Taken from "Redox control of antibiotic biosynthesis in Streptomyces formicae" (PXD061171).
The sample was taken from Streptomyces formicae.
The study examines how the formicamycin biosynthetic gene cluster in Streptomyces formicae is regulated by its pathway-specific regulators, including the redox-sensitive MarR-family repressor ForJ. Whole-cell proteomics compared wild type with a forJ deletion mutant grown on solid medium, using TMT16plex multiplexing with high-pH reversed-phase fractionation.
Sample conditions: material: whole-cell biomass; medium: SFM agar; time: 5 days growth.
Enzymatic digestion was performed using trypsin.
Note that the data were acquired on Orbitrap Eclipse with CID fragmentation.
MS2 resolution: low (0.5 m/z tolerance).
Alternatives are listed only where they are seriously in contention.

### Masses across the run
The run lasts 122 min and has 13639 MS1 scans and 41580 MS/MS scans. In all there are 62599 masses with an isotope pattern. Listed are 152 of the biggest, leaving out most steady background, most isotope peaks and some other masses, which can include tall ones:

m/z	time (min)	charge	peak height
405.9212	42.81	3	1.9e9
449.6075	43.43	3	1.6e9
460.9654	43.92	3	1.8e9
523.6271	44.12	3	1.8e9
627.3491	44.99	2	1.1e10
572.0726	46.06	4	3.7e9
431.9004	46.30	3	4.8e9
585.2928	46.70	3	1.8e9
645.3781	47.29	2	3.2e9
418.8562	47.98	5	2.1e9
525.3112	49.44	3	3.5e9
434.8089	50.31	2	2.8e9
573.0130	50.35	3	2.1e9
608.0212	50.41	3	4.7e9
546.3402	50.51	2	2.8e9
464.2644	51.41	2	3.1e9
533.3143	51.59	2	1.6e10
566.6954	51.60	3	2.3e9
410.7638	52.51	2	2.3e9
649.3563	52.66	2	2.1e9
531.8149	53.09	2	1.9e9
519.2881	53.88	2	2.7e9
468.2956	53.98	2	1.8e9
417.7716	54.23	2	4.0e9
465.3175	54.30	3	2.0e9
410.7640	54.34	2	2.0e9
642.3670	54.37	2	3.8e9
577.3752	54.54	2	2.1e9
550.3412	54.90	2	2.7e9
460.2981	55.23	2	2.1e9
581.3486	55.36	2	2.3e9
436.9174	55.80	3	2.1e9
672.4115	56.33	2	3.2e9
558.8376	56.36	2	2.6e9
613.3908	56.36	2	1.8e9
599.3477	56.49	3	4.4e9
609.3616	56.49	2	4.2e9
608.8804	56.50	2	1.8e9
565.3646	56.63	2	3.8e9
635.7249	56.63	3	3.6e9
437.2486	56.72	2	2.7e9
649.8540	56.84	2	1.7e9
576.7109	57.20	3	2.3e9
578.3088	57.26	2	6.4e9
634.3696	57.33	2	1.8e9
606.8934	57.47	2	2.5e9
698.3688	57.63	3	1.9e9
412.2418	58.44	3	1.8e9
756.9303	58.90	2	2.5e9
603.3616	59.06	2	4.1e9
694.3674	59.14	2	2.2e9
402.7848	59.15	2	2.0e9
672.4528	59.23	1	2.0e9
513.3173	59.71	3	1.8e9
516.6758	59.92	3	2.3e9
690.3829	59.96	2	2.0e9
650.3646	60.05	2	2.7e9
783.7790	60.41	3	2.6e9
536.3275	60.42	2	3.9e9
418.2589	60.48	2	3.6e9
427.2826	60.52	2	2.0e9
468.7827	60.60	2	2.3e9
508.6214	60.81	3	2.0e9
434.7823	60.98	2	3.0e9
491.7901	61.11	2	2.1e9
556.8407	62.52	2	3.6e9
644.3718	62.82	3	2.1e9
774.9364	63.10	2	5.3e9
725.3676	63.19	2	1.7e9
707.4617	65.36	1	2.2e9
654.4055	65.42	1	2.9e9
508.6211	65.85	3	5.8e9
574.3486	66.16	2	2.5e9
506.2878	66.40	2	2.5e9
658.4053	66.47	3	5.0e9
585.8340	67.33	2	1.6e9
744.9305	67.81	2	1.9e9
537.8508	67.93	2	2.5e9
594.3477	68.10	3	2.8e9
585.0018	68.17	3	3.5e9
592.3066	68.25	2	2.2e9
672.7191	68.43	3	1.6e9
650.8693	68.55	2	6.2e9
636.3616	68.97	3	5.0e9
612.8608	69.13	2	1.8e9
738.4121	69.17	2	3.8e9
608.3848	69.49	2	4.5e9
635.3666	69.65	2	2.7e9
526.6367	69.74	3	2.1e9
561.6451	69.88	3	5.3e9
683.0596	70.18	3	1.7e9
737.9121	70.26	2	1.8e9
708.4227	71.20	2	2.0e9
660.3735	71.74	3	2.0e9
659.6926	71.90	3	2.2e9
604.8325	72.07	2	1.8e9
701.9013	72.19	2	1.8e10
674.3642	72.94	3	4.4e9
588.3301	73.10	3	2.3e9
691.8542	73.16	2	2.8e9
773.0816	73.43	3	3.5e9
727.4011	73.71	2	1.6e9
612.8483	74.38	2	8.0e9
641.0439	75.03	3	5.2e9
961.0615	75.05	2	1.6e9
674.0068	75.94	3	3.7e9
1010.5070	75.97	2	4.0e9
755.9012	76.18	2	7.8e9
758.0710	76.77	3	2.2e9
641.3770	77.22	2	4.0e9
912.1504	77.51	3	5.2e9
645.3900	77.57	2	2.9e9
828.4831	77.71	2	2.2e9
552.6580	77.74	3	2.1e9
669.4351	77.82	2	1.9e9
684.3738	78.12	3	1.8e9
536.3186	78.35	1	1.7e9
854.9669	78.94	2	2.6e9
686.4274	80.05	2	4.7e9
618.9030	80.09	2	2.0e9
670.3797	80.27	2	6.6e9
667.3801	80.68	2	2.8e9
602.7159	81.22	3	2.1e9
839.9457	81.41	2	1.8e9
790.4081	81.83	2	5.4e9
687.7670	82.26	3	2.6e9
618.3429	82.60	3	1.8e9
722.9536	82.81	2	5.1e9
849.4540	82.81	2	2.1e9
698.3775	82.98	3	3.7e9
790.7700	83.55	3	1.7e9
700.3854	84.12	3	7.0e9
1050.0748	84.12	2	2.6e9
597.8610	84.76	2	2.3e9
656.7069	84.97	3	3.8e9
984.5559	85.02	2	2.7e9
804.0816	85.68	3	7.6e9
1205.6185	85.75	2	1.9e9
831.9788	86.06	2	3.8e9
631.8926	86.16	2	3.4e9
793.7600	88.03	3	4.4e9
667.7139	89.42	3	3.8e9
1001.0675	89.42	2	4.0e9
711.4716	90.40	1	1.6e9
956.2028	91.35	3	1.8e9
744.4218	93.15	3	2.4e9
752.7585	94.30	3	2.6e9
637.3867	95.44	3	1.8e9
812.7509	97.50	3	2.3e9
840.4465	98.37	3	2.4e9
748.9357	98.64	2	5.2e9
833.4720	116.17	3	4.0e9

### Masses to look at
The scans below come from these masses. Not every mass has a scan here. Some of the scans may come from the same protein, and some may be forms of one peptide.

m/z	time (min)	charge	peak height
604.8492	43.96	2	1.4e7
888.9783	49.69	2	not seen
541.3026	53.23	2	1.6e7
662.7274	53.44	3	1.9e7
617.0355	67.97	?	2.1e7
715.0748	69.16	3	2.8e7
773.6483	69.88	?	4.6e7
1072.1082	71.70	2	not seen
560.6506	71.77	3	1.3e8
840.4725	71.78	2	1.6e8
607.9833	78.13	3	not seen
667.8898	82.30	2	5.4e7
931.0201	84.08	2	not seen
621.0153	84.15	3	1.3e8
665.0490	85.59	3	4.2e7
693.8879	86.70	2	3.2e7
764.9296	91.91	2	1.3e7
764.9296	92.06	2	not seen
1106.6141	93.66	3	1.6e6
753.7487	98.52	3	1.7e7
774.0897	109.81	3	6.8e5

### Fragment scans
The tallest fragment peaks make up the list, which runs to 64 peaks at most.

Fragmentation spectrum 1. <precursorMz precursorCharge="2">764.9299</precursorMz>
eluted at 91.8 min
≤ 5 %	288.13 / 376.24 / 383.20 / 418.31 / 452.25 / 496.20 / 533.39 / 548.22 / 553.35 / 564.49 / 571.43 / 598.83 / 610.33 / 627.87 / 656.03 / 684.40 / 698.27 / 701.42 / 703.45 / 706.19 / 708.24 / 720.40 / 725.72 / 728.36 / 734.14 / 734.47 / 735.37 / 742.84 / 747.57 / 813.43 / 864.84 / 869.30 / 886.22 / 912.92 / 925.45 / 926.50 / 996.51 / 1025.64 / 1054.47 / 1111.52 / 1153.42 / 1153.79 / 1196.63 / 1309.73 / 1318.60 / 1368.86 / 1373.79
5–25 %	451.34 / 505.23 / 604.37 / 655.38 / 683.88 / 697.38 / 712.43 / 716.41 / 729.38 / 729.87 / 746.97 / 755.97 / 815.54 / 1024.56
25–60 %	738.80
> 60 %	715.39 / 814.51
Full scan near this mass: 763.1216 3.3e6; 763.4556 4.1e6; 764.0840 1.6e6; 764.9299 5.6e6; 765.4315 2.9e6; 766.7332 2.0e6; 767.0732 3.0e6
Fragment ions: b1+ 418.31, y6+ 505.23, b2+ 533.39, b3+ 604.37, y8-H2O+ 697.38, y8-H2O+ 13C 698.27, b4+ 701.42, y8+ 715.39, y8+ 13C 716.41, prec-H2O++ 755.97, b5+ 814.51, b5+ 13C 815.54, y10+ 925.45, y10+ 13C 926.50, y11+ 996.51, b7+ 1024.56, b7+ 13C 1025.64, y12+ 1111.52, b9+ 1196.63, b10+ 1309.73
Interpretation: (+304.21)-LDAPIPIGDLGGS [near certain, 99%]

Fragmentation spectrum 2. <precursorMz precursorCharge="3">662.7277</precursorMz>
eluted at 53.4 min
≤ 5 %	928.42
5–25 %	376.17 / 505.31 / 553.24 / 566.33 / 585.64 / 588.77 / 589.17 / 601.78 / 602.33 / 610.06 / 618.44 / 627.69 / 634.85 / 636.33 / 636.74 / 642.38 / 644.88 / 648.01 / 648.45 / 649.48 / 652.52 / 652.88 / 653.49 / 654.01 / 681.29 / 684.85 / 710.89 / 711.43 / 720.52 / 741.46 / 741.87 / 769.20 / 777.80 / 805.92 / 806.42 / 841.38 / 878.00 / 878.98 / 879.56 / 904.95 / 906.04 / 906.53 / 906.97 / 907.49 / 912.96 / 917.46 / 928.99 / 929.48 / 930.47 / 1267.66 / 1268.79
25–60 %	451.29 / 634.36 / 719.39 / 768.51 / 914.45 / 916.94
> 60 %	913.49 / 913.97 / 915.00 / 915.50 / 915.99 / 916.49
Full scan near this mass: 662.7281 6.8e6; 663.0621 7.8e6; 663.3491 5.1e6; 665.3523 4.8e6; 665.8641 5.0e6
Fragment ions: b1+ 376.17, y1+ 451.29, b2+ 505.31, y2+ 566.33, b3+ 618.44, y6++ 634.36, b7++ 653.49, y3+ 681.29, y7++ 684.85, b8++ 710.89, b4+ 719.39, b4+ 13C 720.52, y8++ 741.46, b9++ 768.51, y9++ 805.92, y6+ 1267.66, y6+ 13C 1268.79
Interpretation: (+304.21)-AELTPGK(+304.21)DDK(+304.21) [near certain, 99%]

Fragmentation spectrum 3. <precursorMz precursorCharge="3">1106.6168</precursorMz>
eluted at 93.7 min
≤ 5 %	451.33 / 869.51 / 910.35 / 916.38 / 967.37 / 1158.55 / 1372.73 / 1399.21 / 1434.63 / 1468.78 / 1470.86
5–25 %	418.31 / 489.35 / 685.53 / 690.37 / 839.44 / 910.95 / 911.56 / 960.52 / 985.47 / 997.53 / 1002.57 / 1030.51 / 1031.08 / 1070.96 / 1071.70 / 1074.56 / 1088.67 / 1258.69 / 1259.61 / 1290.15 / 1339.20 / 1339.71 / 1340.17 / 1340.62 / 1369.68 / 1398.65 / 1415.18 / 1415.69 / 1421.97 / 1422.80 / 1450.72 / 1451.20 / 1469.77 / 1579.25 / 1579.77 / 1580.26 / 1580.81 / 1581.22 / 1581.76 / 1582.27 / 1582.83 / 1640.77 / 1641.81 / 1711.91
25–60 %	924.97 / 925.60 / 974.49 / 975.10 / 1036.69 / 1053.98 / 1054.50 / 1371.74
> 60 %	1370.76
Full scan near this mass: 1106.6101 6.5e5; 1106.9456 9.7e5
Fragment ions: none made
Interpretation: no confident match

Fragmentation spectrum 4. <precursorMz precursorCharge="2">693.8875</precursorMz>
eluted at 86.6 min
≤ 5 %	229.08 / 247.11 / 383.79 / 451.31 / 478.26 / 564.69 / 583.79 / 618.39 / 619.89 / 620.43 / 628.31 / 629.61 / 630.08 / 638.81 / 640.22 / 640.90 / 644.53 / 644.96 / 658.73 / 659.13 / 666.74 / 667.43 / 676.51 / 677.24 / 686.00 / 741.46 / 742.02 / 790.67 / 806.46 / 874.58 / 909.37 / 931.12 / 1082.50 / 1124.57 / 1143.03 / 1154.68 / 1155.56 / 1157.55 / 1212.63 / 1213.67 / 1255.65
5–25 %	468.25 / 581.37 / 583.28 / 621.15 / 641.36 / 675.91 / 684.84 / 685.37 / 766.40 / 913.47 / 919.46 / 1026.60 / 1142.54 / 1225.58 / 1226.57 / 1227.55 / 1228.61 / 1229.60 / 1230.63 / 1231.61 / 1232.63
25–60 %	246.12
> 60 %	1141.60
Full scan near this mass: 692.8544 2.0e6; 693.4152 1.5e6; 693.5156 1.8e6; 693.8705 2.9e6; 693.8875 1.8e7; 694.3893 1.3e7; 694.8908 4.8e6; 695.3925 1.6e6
Fragment ions: y2+ 246.12, y8-H2O++ 451.31, b1+ 468.25, b2+ 581.37, y5+ 621.15, prec-H2O++ 684.84, b4+ 766.40, y7+ 806.46, b5+ 913.47, y8+ 919.46, b6+ 1026.60, b7+ 1141.60, b7+ 13C 1142.54, b8+ 1212.63, b8+ 13C 1213.67
Interpretation: (+304.21)-YLNAFLDAR [near certain, 99%]

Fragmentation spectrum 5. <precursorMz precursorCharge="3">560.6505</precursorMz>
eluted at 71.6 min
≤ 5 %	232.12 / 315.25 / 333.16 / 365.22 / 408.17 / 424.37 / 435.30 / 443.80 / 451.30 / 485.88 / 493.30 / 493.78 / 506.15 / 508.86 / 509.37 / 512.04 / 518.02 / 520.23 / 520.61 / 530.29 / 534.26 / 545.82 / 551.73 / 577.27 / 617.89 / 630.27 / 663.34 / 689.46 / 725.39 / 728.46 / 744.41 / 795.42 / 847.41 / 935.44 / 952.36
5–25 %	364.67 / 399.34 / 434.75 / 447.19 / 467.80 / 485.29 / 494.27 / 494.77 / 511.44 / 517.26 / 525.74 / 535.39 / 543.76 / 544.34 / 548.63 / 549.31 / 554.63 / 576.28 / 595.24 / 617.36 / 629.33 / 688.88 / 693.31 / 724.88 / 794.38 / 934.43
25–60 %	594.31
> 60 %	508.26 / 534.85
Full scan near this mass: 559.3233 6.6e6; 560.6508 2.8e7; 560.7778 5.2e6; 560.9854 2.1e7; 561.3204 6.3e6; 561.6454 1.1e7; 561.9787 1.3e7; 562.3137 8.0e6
Fragment ions: y2+ 232.12, y3+ 333.16, b7-H2O++ 434.75, y4+ 447.19, b8-H2O++ 485.29, b8++ 494.27, b3+ 530.29, b9-H2O++ 534.85, b9++ 543.76, y5+ 594.31, y5+ 13C 595.24, b10++ 617.36, b4+ 629.33, b4+ 13C 630.27, y6+ 693.31, b12++ 724.88, b5+ 728.46, y7+ 794.38, y7+ 13C 795.42, y9-H2O+ 934.43, y9+ 952.36
Interpretation: (+304.21)-GPAVVSATVFNTGR [near certain, 99%]

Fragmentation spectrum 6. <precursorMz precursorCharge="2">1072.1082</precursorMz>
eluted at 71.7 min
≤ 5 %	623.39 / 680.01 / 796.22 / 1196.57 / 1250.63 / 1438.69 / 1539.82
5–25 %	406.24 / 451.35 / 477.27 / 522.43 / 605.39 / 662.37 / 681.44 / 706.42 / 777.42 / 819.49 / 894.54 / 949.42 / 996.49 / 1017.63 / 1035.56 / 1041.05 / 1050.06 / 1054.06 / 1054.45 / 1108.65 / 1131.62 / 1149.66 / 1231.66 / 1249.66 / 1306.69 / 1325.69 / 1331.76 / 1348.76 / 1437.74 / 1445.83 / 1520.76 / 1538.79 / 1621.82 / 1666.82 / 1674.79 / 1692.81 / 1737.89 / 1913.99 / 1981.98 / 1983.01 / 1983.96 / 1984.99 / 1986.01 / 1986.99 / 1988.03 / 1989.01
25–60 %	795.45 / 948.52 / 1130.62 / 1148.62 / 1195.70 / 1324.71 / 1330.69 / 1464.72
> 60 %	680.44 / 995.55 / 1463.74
Fragment ions: b1+ 406.24, y1+ 451.35, b2+ 477.27, y2+ 522.43, b3+ 605.39, y3+ 623.39, y4-H2O+ 662.37, y4+ 680.44, y4+ 13C 681.44, b4+ 706.42, y5-H2O+ 777.42, y5+ 795.45, b5+ 819.49, y6+ 894.54, b6+ 948.52, b6+ 13C 949.42, y7+ 995.55, y7+ 13C 996.49, b7-H2O+ 1017.63, b7+ 1035.56, y8+ 1108.65, b8-H2O+ 1130.62, b8+ 1148.62, b8+ 13C 1149.66, y9+ 1195.70, y9+ 13C 1196.57, b9-H2O+ 1231.66, b9+ 1249.66, b9+ 13C 1250.63, y10-H2O+ 1306.69, y10+ 1324.71, y10+ 13C 1325.69, b10-H2O+ 1330.69, b10+ 1348.76, y11+ 1437.74, y11+ 13C 1438.69, b11-H2O+ 1445.83, b11+ 1463.74, b11+ 13C 1464.72, b12+ 1520.76, y12+ 1538.79, y12+ 13C 1539.82, b13+ 1621.82, y13+ 1666.82, b14-H2O+ 1674.79, b14+ 1692.81, y14+ 1737.89
Interpretation: (+304.21)-TAQTLESITVDGTAK(+304.21) [near certain, 99%]

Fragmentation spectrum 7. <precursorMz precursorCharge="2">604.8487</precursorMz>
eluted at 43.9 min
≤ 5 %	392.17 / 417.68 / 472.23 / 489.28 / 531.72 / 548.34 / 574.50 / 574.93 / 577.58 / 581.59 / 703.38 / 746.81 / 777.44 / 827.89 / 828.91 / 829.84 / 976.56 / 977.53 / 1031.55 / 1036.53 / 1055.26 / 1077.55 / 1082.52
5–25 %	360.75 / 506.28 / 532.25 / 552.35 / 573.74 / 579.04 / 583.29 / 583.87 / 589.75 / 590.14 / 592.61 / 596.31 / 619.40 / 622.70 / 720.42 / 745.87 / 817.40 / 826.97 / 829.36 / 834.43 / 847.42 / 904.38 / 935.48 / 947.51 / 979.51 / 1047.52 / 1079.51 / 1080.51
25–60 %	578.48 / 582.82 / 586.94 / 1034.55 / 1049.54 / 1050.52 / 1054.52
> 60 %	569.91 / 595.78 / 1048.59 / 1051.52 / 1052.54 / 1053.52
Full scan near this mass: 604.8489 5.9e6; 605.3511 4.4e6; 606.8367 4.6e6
Fragment ions: y5-NH3+ 472.23, y5+ 489.28, prec-H2O++ 595.78, b5+ 720.42, b6+ 777.44, y9-H2O+ 829.36, b7+ 834.43, y9+ 847.42, b8+ 947.51, b9+ 1034.55
Interpretation: (+304.21)-GTGTVGGLSR [near certain, 98%]

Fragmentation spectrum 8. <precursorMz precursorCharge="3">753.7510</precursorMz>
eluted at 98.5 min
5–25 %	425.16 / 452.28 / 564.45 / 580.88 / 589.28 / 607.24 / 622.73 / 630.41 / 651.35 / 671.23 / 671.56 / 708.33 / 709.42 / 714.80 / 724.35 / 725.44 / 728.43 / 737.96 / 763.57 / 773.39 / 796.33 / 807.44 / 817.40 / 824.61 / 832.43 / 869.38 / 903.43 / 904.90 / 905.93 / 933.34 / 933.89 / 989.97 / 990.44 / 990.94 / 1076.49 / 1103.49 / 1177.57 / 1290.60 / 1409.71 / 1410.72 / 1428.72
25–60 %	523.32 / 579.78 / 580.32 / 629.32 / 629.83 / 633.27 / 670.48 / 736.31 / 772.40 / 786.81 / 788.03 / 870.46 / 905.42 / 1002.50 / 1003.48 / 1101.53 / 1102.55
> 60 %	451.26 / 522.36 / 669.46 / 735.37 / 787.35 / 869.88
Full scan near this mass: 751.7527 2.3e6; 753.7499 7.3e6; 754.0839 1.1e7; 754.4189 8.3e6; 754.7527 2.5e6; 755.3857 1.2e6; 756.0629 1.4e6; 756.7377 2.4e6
Fragment ions: y1+ 451.26, y2+ 522.36, y2+ 13C 523.32, y8++ 579.78, y9++ 629.83, y3-H2O+ 651.35, y3+ 669.46, y3+ 13C 670.48, y12++ 788.03, y4+ 832.43, b17++ 869.88, b9+ 903.43, b18++ 905.42, y6+ 990.44, b10+ 1002.50, b11+ 1101.53, b15-H2O+ 1409.71, b15-NH3+ 1410.72
Interpretation: TGDVALQAFVVPAASYFAK(+304.21) [near certain, 99%]

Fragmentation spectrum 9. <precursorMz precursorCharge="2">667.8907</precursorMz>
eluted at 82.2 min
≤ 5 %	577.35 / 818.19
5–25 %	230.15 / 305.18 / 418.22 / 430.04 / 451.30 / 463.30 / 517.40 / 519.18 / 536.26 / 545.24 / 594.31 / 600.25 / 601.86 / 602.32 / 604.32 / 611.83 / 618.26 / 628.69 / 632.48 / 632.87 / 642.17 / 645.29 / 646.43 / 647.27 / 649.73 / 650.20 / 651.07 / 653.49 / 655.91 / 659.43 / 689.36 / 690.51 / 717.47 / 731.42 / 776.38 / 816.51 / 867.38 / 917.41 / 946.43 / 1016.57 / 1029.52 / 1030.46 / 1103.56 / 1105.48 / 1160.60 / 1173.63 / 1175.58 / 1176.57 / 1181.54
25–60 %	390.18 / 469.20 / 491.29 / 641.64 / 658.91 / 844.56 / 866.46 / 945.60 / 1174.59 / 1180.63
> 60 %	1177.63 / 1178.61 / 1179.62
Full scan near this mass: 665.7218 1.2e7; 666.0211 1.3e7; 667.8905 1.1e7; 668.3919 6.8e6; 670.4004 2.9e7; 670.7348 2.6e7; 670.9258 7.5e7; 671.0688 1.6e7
Fragment ions: y4+ 390.18, a1+ 463.30, b1+ 491.29, y5+ 519.18, y6-H2O+ 600.25, b2+ 604.32, y6+ 618.26, prec-H2O++ 658.91, a3+ 689.36, b3+ 717.47, y7+ 731.42, b4+ 816.51, y8+ 844.56, b5+ 945.60, b5+ 13C 946.43, b6+ 1016.57, b7+ 1103.56, b8+ 1160.60
Interpretation: (+304.21)-WILVEASGR [near certain, 99%]

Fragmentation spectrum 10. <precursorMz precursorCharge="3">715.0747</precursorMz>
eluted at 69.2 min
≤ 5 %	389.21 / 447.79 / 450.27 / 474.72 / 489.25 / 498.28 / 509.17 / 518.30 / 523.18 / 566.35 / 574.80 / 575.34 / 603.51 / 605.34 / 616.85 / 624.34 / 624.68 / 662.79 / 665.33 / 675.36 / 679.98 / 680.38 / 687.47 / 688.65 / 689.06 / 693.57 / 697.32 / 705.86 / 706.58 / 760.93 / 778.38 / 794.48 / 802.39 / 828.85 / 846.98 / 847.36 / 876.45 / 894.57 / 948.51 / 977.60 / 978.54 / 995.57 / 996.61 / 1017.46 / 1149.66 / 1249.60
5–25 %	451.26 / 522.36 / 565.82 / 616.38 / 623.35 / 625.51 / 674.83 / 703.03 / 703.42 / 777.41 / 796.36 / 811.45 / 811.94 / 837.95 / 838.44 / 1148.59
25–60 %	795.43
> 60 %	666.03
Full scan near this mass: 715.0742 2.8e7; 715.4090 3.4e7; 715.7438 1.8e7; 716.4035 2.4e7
Same neutral mass as scan 6, in a different charge state, but 3 min earlier. Recurring here: that scan's b9+, y1+, y2+, y3+, y4+, y5+, y6+ and y7+.
Fragment ions: y1+ 451.26, y7-H2O++ 489.25, y7++ 498.28, y2+ 522.36, y2+ 13C 523.18, b8-H2O++ 565.82, b8++ 574.80, b9-H2O++ 616.38, y3+ 623.35, y3+ 13C 624.34, b9++ 625.51, y10++ 662.79, b10-H2O++ 666.03, b10++ 674.83, y4+ 680.38, y5-H2O+ 777.41, y5+ 795.43, y5+ 13C 796.36, b13++ 811.45, b14-H2O++ 837.95, y6-H2O+ 876.45, y6+ 894.57, y7+ 995.57, y7+ 13C 996.61, b8+ 1148.59, b8+ 13C 1149.66, b9+ 1249.60
Interpretation: (+304.21)-TAQTLESITVDGTAK(+304.21) [near certain, 99%]

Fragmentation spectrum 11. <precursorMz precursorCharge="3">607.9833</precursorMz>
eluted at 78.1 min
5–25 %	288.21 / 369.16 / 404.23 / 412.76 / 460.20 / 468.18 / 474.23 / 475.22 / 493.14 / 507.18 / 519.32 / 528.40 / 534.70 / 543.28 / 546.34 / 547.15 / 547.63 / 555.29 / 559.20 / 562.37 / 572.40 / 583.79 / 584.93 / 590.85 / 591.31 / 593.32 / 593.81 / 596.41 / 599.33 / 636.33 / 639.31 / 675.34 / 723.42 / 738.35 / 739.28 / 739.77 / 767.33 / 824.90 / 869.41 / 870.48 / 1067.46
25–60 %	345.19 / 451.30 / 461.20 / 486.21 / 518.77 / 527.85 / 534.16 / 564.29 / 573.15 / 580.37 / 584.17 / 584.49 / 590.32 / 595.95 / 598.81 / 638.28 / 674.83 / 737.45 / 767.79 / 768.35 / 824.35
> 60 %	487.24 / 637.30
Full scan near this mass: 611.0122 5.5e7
Fragment ions: y2+ 288.21, y3+ 345.19, b1+ 404.23, y4+ 474.23, b7-H2O++ 518.77, b7++ 527.85, y9++ 543.28, y5+ 637.30, b9++ 675.34, b4+ 737.45, b4+ 13C 738.35, b10++ 739.28, b11++ 767.79, y6+ 768.35, b12++ 824.35, y7+ 869.41, y7+ 13C 870.48
Interpretation: (+304.21)-VAYVSETMYEGIR [near certain, 99%]

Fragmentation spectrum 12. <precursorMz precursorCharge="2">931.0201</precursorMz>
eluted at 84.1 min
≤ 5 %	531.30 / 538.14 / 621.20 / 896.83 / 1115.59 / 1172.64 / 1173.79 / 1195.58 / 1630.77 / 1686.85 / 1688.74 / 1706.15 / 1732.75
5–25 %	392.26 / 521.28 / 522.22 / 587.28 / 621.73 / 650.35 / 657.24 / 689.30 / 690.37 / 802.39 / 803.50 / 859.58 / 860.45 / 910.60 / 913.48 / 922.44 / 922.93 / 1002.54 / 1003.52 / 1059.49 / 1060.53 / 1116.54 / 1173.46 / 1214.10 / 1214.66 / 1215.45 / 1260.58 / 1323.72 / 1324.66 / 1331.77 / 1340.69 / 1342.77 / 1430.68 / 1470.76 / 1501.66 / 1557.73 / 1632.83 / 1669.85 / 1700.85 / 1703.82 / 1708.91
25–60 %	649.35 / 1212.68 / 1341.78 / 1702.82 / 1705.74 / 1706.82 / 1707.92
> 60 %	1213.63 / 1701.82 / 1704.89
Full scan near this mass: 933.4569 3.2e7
Fragment ions: b1+ 392.26, b2+ 521.28, y5+ 531.30, a3+ 621.20, b3+ 649.35, b3+ 13C 650.35, y7+ 689.30, y8+ 802.39, b5+ 859.58, prec-NH3++ 922.93, y10+ 1002.54, b7+ 1059.49, y11+ 1115.59, b8+ 1172.64, y12-NH3+ 1195.58, y12+ 1212.68, y13-NH3+ 1323.72, y13+ 1340.69, b14-NH3+ 1669.85, b14+ 1686.85
Interpretation: (+304.21)-SEQPLAELSAVASVR [near certain, 99%]

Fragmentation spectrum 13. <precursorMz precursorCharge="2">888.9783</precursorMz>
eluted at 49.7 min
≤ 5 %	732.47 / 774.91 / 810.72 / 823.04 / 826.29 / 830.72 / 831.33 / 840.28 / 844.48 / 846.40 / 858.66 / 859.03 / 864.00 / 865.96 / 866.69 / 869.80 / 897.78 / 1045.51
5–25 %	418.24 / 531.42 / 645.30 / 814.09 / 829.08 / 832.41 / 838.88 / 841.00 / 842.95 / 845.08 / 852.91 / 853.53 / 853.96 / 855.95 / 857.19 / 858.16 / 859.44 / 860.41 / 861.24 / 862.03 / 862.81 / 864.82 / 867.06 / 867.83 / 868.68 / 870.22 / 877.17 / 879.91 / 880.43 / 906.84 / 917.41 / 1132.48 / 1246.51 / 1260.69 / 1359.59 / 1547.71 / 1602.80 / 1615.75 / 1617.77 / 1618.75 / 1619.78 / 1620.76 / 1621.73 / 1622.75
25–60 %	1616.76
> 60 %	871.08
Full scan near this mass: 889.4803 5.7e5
Fragment ions: b1+ 418.24, b2+ 531.42, b4+ 732.47, a5+ 832.41, y7+ or b5+ 860.41, prec-H2O++ 879.91, y8+ 917.41, y9+ 1045.51, y10+ 1132.48, y11+ 1246.51, b9+ 1260.69, y12+ 1359.59, b12+ 1602.80
Interpretation: (+304.21)-LINSQGSQQNVER [near certain, 99%]

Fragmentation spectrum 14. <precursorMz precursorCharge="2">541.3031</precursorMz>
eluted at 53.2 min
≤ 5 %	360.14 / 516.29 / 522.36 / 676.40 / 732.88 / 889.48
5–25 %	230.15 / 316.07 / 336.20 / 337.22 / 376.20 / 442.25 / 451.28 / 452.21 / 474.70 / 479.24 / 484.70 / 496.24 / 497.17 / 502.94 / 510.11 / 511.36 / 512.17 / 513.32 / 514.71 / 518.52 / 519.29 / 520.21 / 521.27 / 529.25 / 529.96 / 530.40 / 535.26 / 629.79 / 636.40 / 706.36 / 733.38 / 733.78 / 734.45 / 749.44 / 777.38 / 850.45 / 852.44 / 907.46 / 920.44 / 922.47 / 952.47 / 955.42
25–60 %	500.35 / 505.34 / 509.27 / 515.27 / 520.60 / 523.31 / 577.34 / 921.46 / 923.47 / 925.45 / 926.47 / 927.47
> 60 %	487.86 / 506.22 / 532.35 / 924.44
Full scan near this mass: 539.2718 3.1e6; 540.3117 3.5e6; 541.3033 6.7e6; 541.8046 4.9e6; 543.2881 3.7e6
Fragment ions: b1+ 376.20, b2+ 505.34, prec-H2O++ 532.35, y5+ 577.34, b3+ 636.40, y6+ 706.36, b4+ 749.44, b5+ 850.45, b6-H2O+ 889.48, b6+ 907.46
Interpretation: (+304.21)-AEMLTGR [near certain, 98%]

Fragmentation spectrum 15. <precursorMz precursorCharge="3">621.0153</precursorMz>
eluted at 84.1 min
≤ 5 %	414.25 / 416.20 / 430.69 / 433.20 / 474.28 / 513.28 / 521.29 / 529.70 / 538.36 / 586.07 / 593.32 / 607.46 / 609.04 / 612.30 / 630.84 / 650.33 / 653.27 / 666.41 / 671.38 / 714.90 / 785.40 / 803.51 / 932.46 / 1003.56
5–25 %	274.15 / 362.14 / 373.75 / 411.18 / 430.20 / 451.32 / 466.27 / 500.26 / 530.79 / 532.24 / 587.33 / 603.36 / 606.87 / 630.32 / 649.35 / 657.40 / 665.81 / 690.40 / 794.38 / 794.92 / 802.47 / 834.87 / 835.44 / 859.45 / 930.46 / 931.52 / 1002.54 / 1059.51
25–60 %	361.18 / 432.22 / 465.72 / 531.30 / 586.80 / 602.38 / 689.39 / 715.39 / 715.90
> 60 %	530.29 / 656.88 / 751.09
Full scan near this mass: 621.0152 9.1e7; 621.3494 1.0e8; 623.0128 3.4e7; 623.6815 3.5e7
Same neutral mass as scan 12, at another charge and at about the same time. The peaks in common include scan 12's b2+, b3+, b5+, b7+, y5+, y7+, y8+ and y10+.
Fragment ions: y2+ 274.15, y3+ 361.18, y3+ 13C 362.14, b4++ 373.75, y4-H2O+ 414.25, b5++ 430.20, y4+ 432.22, y4+ 13C 433.20, y9++ 466.27, y5-H2O+ 513.28, b2+ 521.29, b7++ 530.29, y5+ 531.30, y5+ 13C 532.24, b8++ 586.80, y6+ 602.38, y6+ 13C 603.36, y12++ 606.87, b9++ 630.32, b3+ 649.35, b3+ 13C 650.33, b10-H2O++ 656.88, b10++ 665.81, y7+ 689.39, y7+ 13C 690.40, b11++ 715.39, b12++ 751.09, b13++ 794.38, y8+ 802.47, y8+ 13C 803.51, b14-H2O++ 834.87, b5+ 859.45, b6+ 930.46, y9+ 931.52, y9+ 13C 932.46, y10+ 1002.54, y10+ 13C 1003.56, b7+ 1059.51
Interpretation: (+304.21)-SEQPLAELSAVASVR [near certain, 99%]

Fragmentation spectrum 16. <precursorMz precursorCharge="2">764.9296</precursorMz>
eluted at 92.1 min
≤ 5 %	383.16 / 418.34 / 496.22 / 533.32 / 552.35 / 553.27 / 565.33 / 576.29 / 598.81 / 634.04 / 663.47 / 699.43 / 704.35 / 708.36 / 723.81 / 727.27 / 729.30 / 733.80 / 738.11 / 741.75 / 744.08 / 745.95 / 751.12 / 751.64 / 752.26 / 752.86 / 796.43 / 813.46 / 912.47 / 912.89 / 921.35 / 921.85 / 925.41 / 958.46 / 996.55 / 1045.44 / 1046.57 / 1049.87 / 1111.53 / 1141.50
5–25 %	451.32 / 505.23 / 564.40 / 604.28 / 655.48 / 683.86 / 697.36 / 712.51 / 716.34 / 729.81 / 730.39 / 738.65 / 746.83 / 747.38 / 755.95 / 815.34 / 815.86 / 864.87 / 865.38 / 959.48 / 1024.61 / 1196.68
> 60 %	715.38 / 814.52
The same precursor as scan 1 and at about the same time. Shared peaks include that scan's b3+, b5+, b7+, b9+, y8+, y10+, y11+ and y12+.
Fragment ions: b1+ 418.34, b2+ 533.32, a3+ 576.29, b3+ 604.28, y8-H2O+ 697.36, y8+ 715.38, y8+ 13C 716.34, prec-H2O++ 755.95, b5-H2O+ 796.43, b5+ 814.52, b5+ 13C 815.34, y10+ 925.41, y11+ 996.55, b7+ 1024.61, y12+ 1111.53, b9+ 1196.68
Interpretation: (+304.21)-LDAPIPIGDLGGS [near certain, 99%]

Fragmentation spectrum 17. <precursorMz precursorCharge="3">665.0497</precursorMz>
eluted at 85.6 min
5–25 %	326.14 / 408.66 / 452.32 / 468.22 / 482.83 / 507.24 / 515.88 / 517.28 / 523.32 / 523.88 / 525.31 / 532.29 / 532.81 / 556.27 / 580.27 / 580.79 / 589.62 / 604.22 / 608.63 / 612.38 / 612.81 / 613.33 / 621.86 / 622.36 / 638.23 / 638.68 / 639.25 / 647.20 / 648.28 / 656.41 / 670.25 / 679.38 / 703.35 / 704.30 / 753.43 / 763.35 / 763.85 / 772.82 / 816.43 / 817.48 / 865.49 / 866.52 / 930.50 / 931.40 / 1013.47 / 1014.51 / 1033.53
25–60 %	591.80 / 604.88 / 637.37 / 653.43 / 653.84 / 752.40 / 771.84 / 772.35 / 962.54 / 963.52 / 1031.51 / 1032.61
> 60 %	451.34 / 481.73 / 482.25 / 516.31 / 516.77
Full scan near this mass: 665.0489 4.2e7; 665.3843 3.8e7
Fragment ions: y1+ 451.34, y1+ 13C 452.32, y5++ 481.73, b7-H2O++ 507.24, b7++ 516.31, y6++ 532.29, y7++ 589.62, b9-H2O++ 612.38, b9++ 621.86, y2+ 637.37, y2+ 13C 638.23, b4+ 703.35, y3+ 752.40, y3+ 13C 753.43, b11++ 772.35, b5+ or y11++ 816.43, y4+ 865.49, b6+ 930.50, b6+ 13C 931.40, y5+ 962.54, b7+ 1031.51, b7+ 13C 1032.61
Interpretation: (+304.21)-GNLNLNTPLDWK(+304.21) [near certain, 99%]

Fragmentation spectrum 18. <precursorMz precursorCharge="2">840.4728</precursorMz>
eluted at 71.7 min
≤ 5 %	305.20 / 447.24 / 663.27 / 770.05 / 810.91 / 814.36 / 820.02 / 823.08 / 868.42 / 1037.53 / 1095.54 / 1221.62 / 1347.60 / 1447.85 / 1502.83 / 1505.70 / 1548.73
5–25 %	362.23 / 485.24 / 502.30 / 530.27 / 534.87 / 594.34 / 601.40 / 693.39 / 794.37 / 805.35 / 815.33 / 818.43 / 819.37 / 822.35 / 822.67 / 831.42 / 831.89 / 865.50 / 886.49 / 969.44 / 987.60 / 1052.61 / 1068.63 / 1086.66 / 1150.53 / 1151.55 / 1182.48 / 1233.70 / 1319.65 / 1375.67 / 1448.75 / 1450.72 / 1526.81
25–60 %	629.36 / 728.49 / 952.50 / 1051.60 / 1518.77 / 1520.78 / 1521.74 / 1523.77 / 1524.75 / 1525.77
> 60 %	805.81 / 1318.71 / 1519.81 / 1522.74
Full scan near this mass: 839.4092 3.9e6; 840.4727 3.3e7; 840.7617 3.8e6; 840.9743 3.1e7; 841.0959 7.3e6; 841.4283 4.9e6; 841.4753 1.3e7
The same neutral mass as scan 5, at another charge and at about the same time. Recurring here: scan 5's b3+, b4+, b5+, y4+, y5+, y6+, y7+ and y9+.
Fragment ions: b1+ 362.23, y4+ 447.24, a3+ 502.30, b3+ 530.27, y5+ 594.34, a4+ 601.40, b4+ 629.36, y6+ 693.39, b5+ 728.49, y7+ 794.37, b6+ 815.33, prec-H2O++ 831.42, y8+ 865.50, b7-H2O+ 868.42, b7+ 886.49, y9+ 952.50, b8-H2O+ 969.44, b8+ 987.60, y10+ 1051.60, y10+ 13C 1052.61, b9-H2O+ 1068.63, b9+ 1086.66, y11+ 1150.53, y11+ 13C 1151.55, y12+ 1221.62, b10+ 1233.70, y13+ 1318.71, y13+ 13C 1319.65, b12+ 1448.75, b13+ 1505.70
Interpretation: (+304.21)-GPAVVSATVFNTGR [near certain, 99%]

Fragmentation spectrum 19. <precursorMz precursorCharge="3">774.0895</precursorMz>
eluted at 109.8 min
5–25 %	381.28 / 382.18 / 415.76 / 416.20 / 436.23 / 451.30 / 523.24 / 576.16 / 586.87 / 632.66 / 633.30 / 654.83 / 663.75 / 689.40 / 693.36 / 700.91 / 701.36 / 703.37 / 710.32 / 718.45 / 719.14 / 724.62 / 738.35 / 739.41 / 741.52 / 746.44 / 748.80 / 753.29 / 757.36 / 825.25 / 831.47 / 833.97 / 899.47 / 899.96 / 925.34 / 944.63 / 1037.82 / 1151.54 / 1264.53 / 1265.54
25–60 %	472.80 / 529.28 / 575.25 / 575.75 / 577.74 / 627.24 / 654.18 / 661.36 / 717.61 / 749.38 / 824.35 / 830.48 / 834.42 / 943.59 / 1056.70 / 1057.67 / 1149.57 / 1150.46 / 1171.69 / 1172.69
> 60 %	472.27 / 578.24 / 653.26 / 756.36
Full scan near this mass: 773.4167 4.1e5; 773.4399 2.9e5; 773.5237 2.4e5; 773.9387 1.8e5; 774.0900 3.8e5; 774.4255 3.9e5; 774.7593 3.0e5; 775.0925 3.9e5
Fragment ions: y4+ 436.23, y5+ 523.24, y11++ 575.25, y12++ 632.66, y13++ or a4+ 689.40, b11++ 749.38, y8+ 824.35, y8+ 13C 825.25, b5+ 830.48, b5+ 13C 831.47, b13++ 833.97, b14++ 899.96, b6+ 943.59, b6+ 13C 944.63, b7+ 1056.70, y11+ 1149.57, b8+ 1171.69, b8+ 13C 1172.69, y12+ 1264.53
Interpretation: (+304.21)-IALDLLLDPDIGIMSM(+15.99)GGR [near certain, 98%]

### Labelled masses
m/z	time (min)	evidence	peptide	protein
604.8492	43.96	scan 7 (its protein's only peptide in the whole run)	(+304.21)-GTGTVGGLSR	Transcriptional regulator, AraC family (A0A291Q6U6) (rests on one peptide)
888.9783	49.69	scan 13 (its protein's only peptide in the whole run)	(+304.21)-LINSQGSQQNVER	TRAP transporter solute receptor, TAXI family (A0A291QGU2) (rests on one peptide)
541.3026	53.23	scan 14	(+304.21)-AEMLTGR	Putative transport associated protein (A0A291QJE6)
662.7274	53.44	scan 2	(+304.21)-AELTPGK(+304.21)DDK(+304.21)	Putative lipoprotein (A0A291QBB2)
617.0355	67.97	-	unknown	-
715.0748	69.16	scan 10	(+304.21)-TAQTLESITVDGTAK(+304.21)	Putative lipoprotein (A0A291QBB2)
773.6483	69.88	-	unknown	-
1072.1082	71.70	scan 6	(+304.21)-TAQTLESITVDGTAK(+304.21)	Putative lipoprotein (A0A291QBB2)
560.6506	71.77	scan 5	(+304.21)-GPAVVSATVFNTGR	Putative lipoprotein (A0A291QBB2)
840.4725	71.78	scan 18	(+304.21)-GPAVVSATVFNTGR	Putative lipoprotein (A0A291QBB2)
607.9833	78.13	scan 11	(+304.21)-VAYVSETMYEGIR	Putative transport associated protein (A0A291QJE6)
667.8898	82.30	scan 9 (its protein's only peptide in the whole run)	(+304.21)-WILVEASGR	NADH dehydrogenase (A0A291QAY0) (rests on one peptide)
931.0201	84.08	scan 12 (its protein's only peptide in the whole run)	(+304.21)-SEQPLAELSAVASVR	Uncharacterized protein (A0A291QEV2) (rests on one peptide)
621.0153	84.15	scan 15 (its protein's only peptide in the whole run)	(+304.21)-SEQPLAELSAVASVR	Uncharacterized protein (A0A291QEV2) (rests on one peptide)
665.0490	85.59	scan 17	(+304.21)-GNLNLNTPLDWK(+304.21)	Chitosanase (A0A291QIP2)
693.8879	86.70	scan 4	(+304.21)-YLNAFLDAR	Chitosanase (A0A291QIP2)
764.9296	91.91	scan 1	(+304.21)-LDAPIPIGDLGGS	Protein PhoH2 (A0A291QEY8)
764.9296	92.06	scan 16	(+304.21)-LDAPIPIGDLGGS	Protein PhoH2 (A0A291QEY8)
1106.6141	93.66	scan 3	unknown	-
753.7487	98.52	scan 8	TGDVALQAFVVPAASYFAK(+304.21)	Putative lipoprotein (A0A291QBB2)
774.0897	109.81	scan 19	(+304.21)-IALDLLLDPDIGIMSM(+15.99)GGR	Protein PhoH2 (A0A291QEY8)

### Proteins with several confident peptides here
- Scans 1, 16 and 19: 2 peptides of Protein PhoH2 (KY5_5154, A0A291QEY8). These scans cover residues 133-145 and 295-313 of its 496 residues.
- Scans 2, 5, 6, 8, 10 and 18: 4 peptides of Putative lipoprotein (KY5_3735, A0A291QBB2). These scans cover residues 65-93, 95-104 and 154-172 of its 248 residues.
- Scans 4 and 17: 2 peptides of Chitosanase (KY5_6563c, A0A291QIP2). These scans cover residues 228-236 and 263-274 of its 283 residues.
- Scans 11 and 14: 2 peptides of Putative transport associated protein (KY5_6823, A0A291QJE6). These scans cover residues 75-81 and 247-259 of its 277 residues.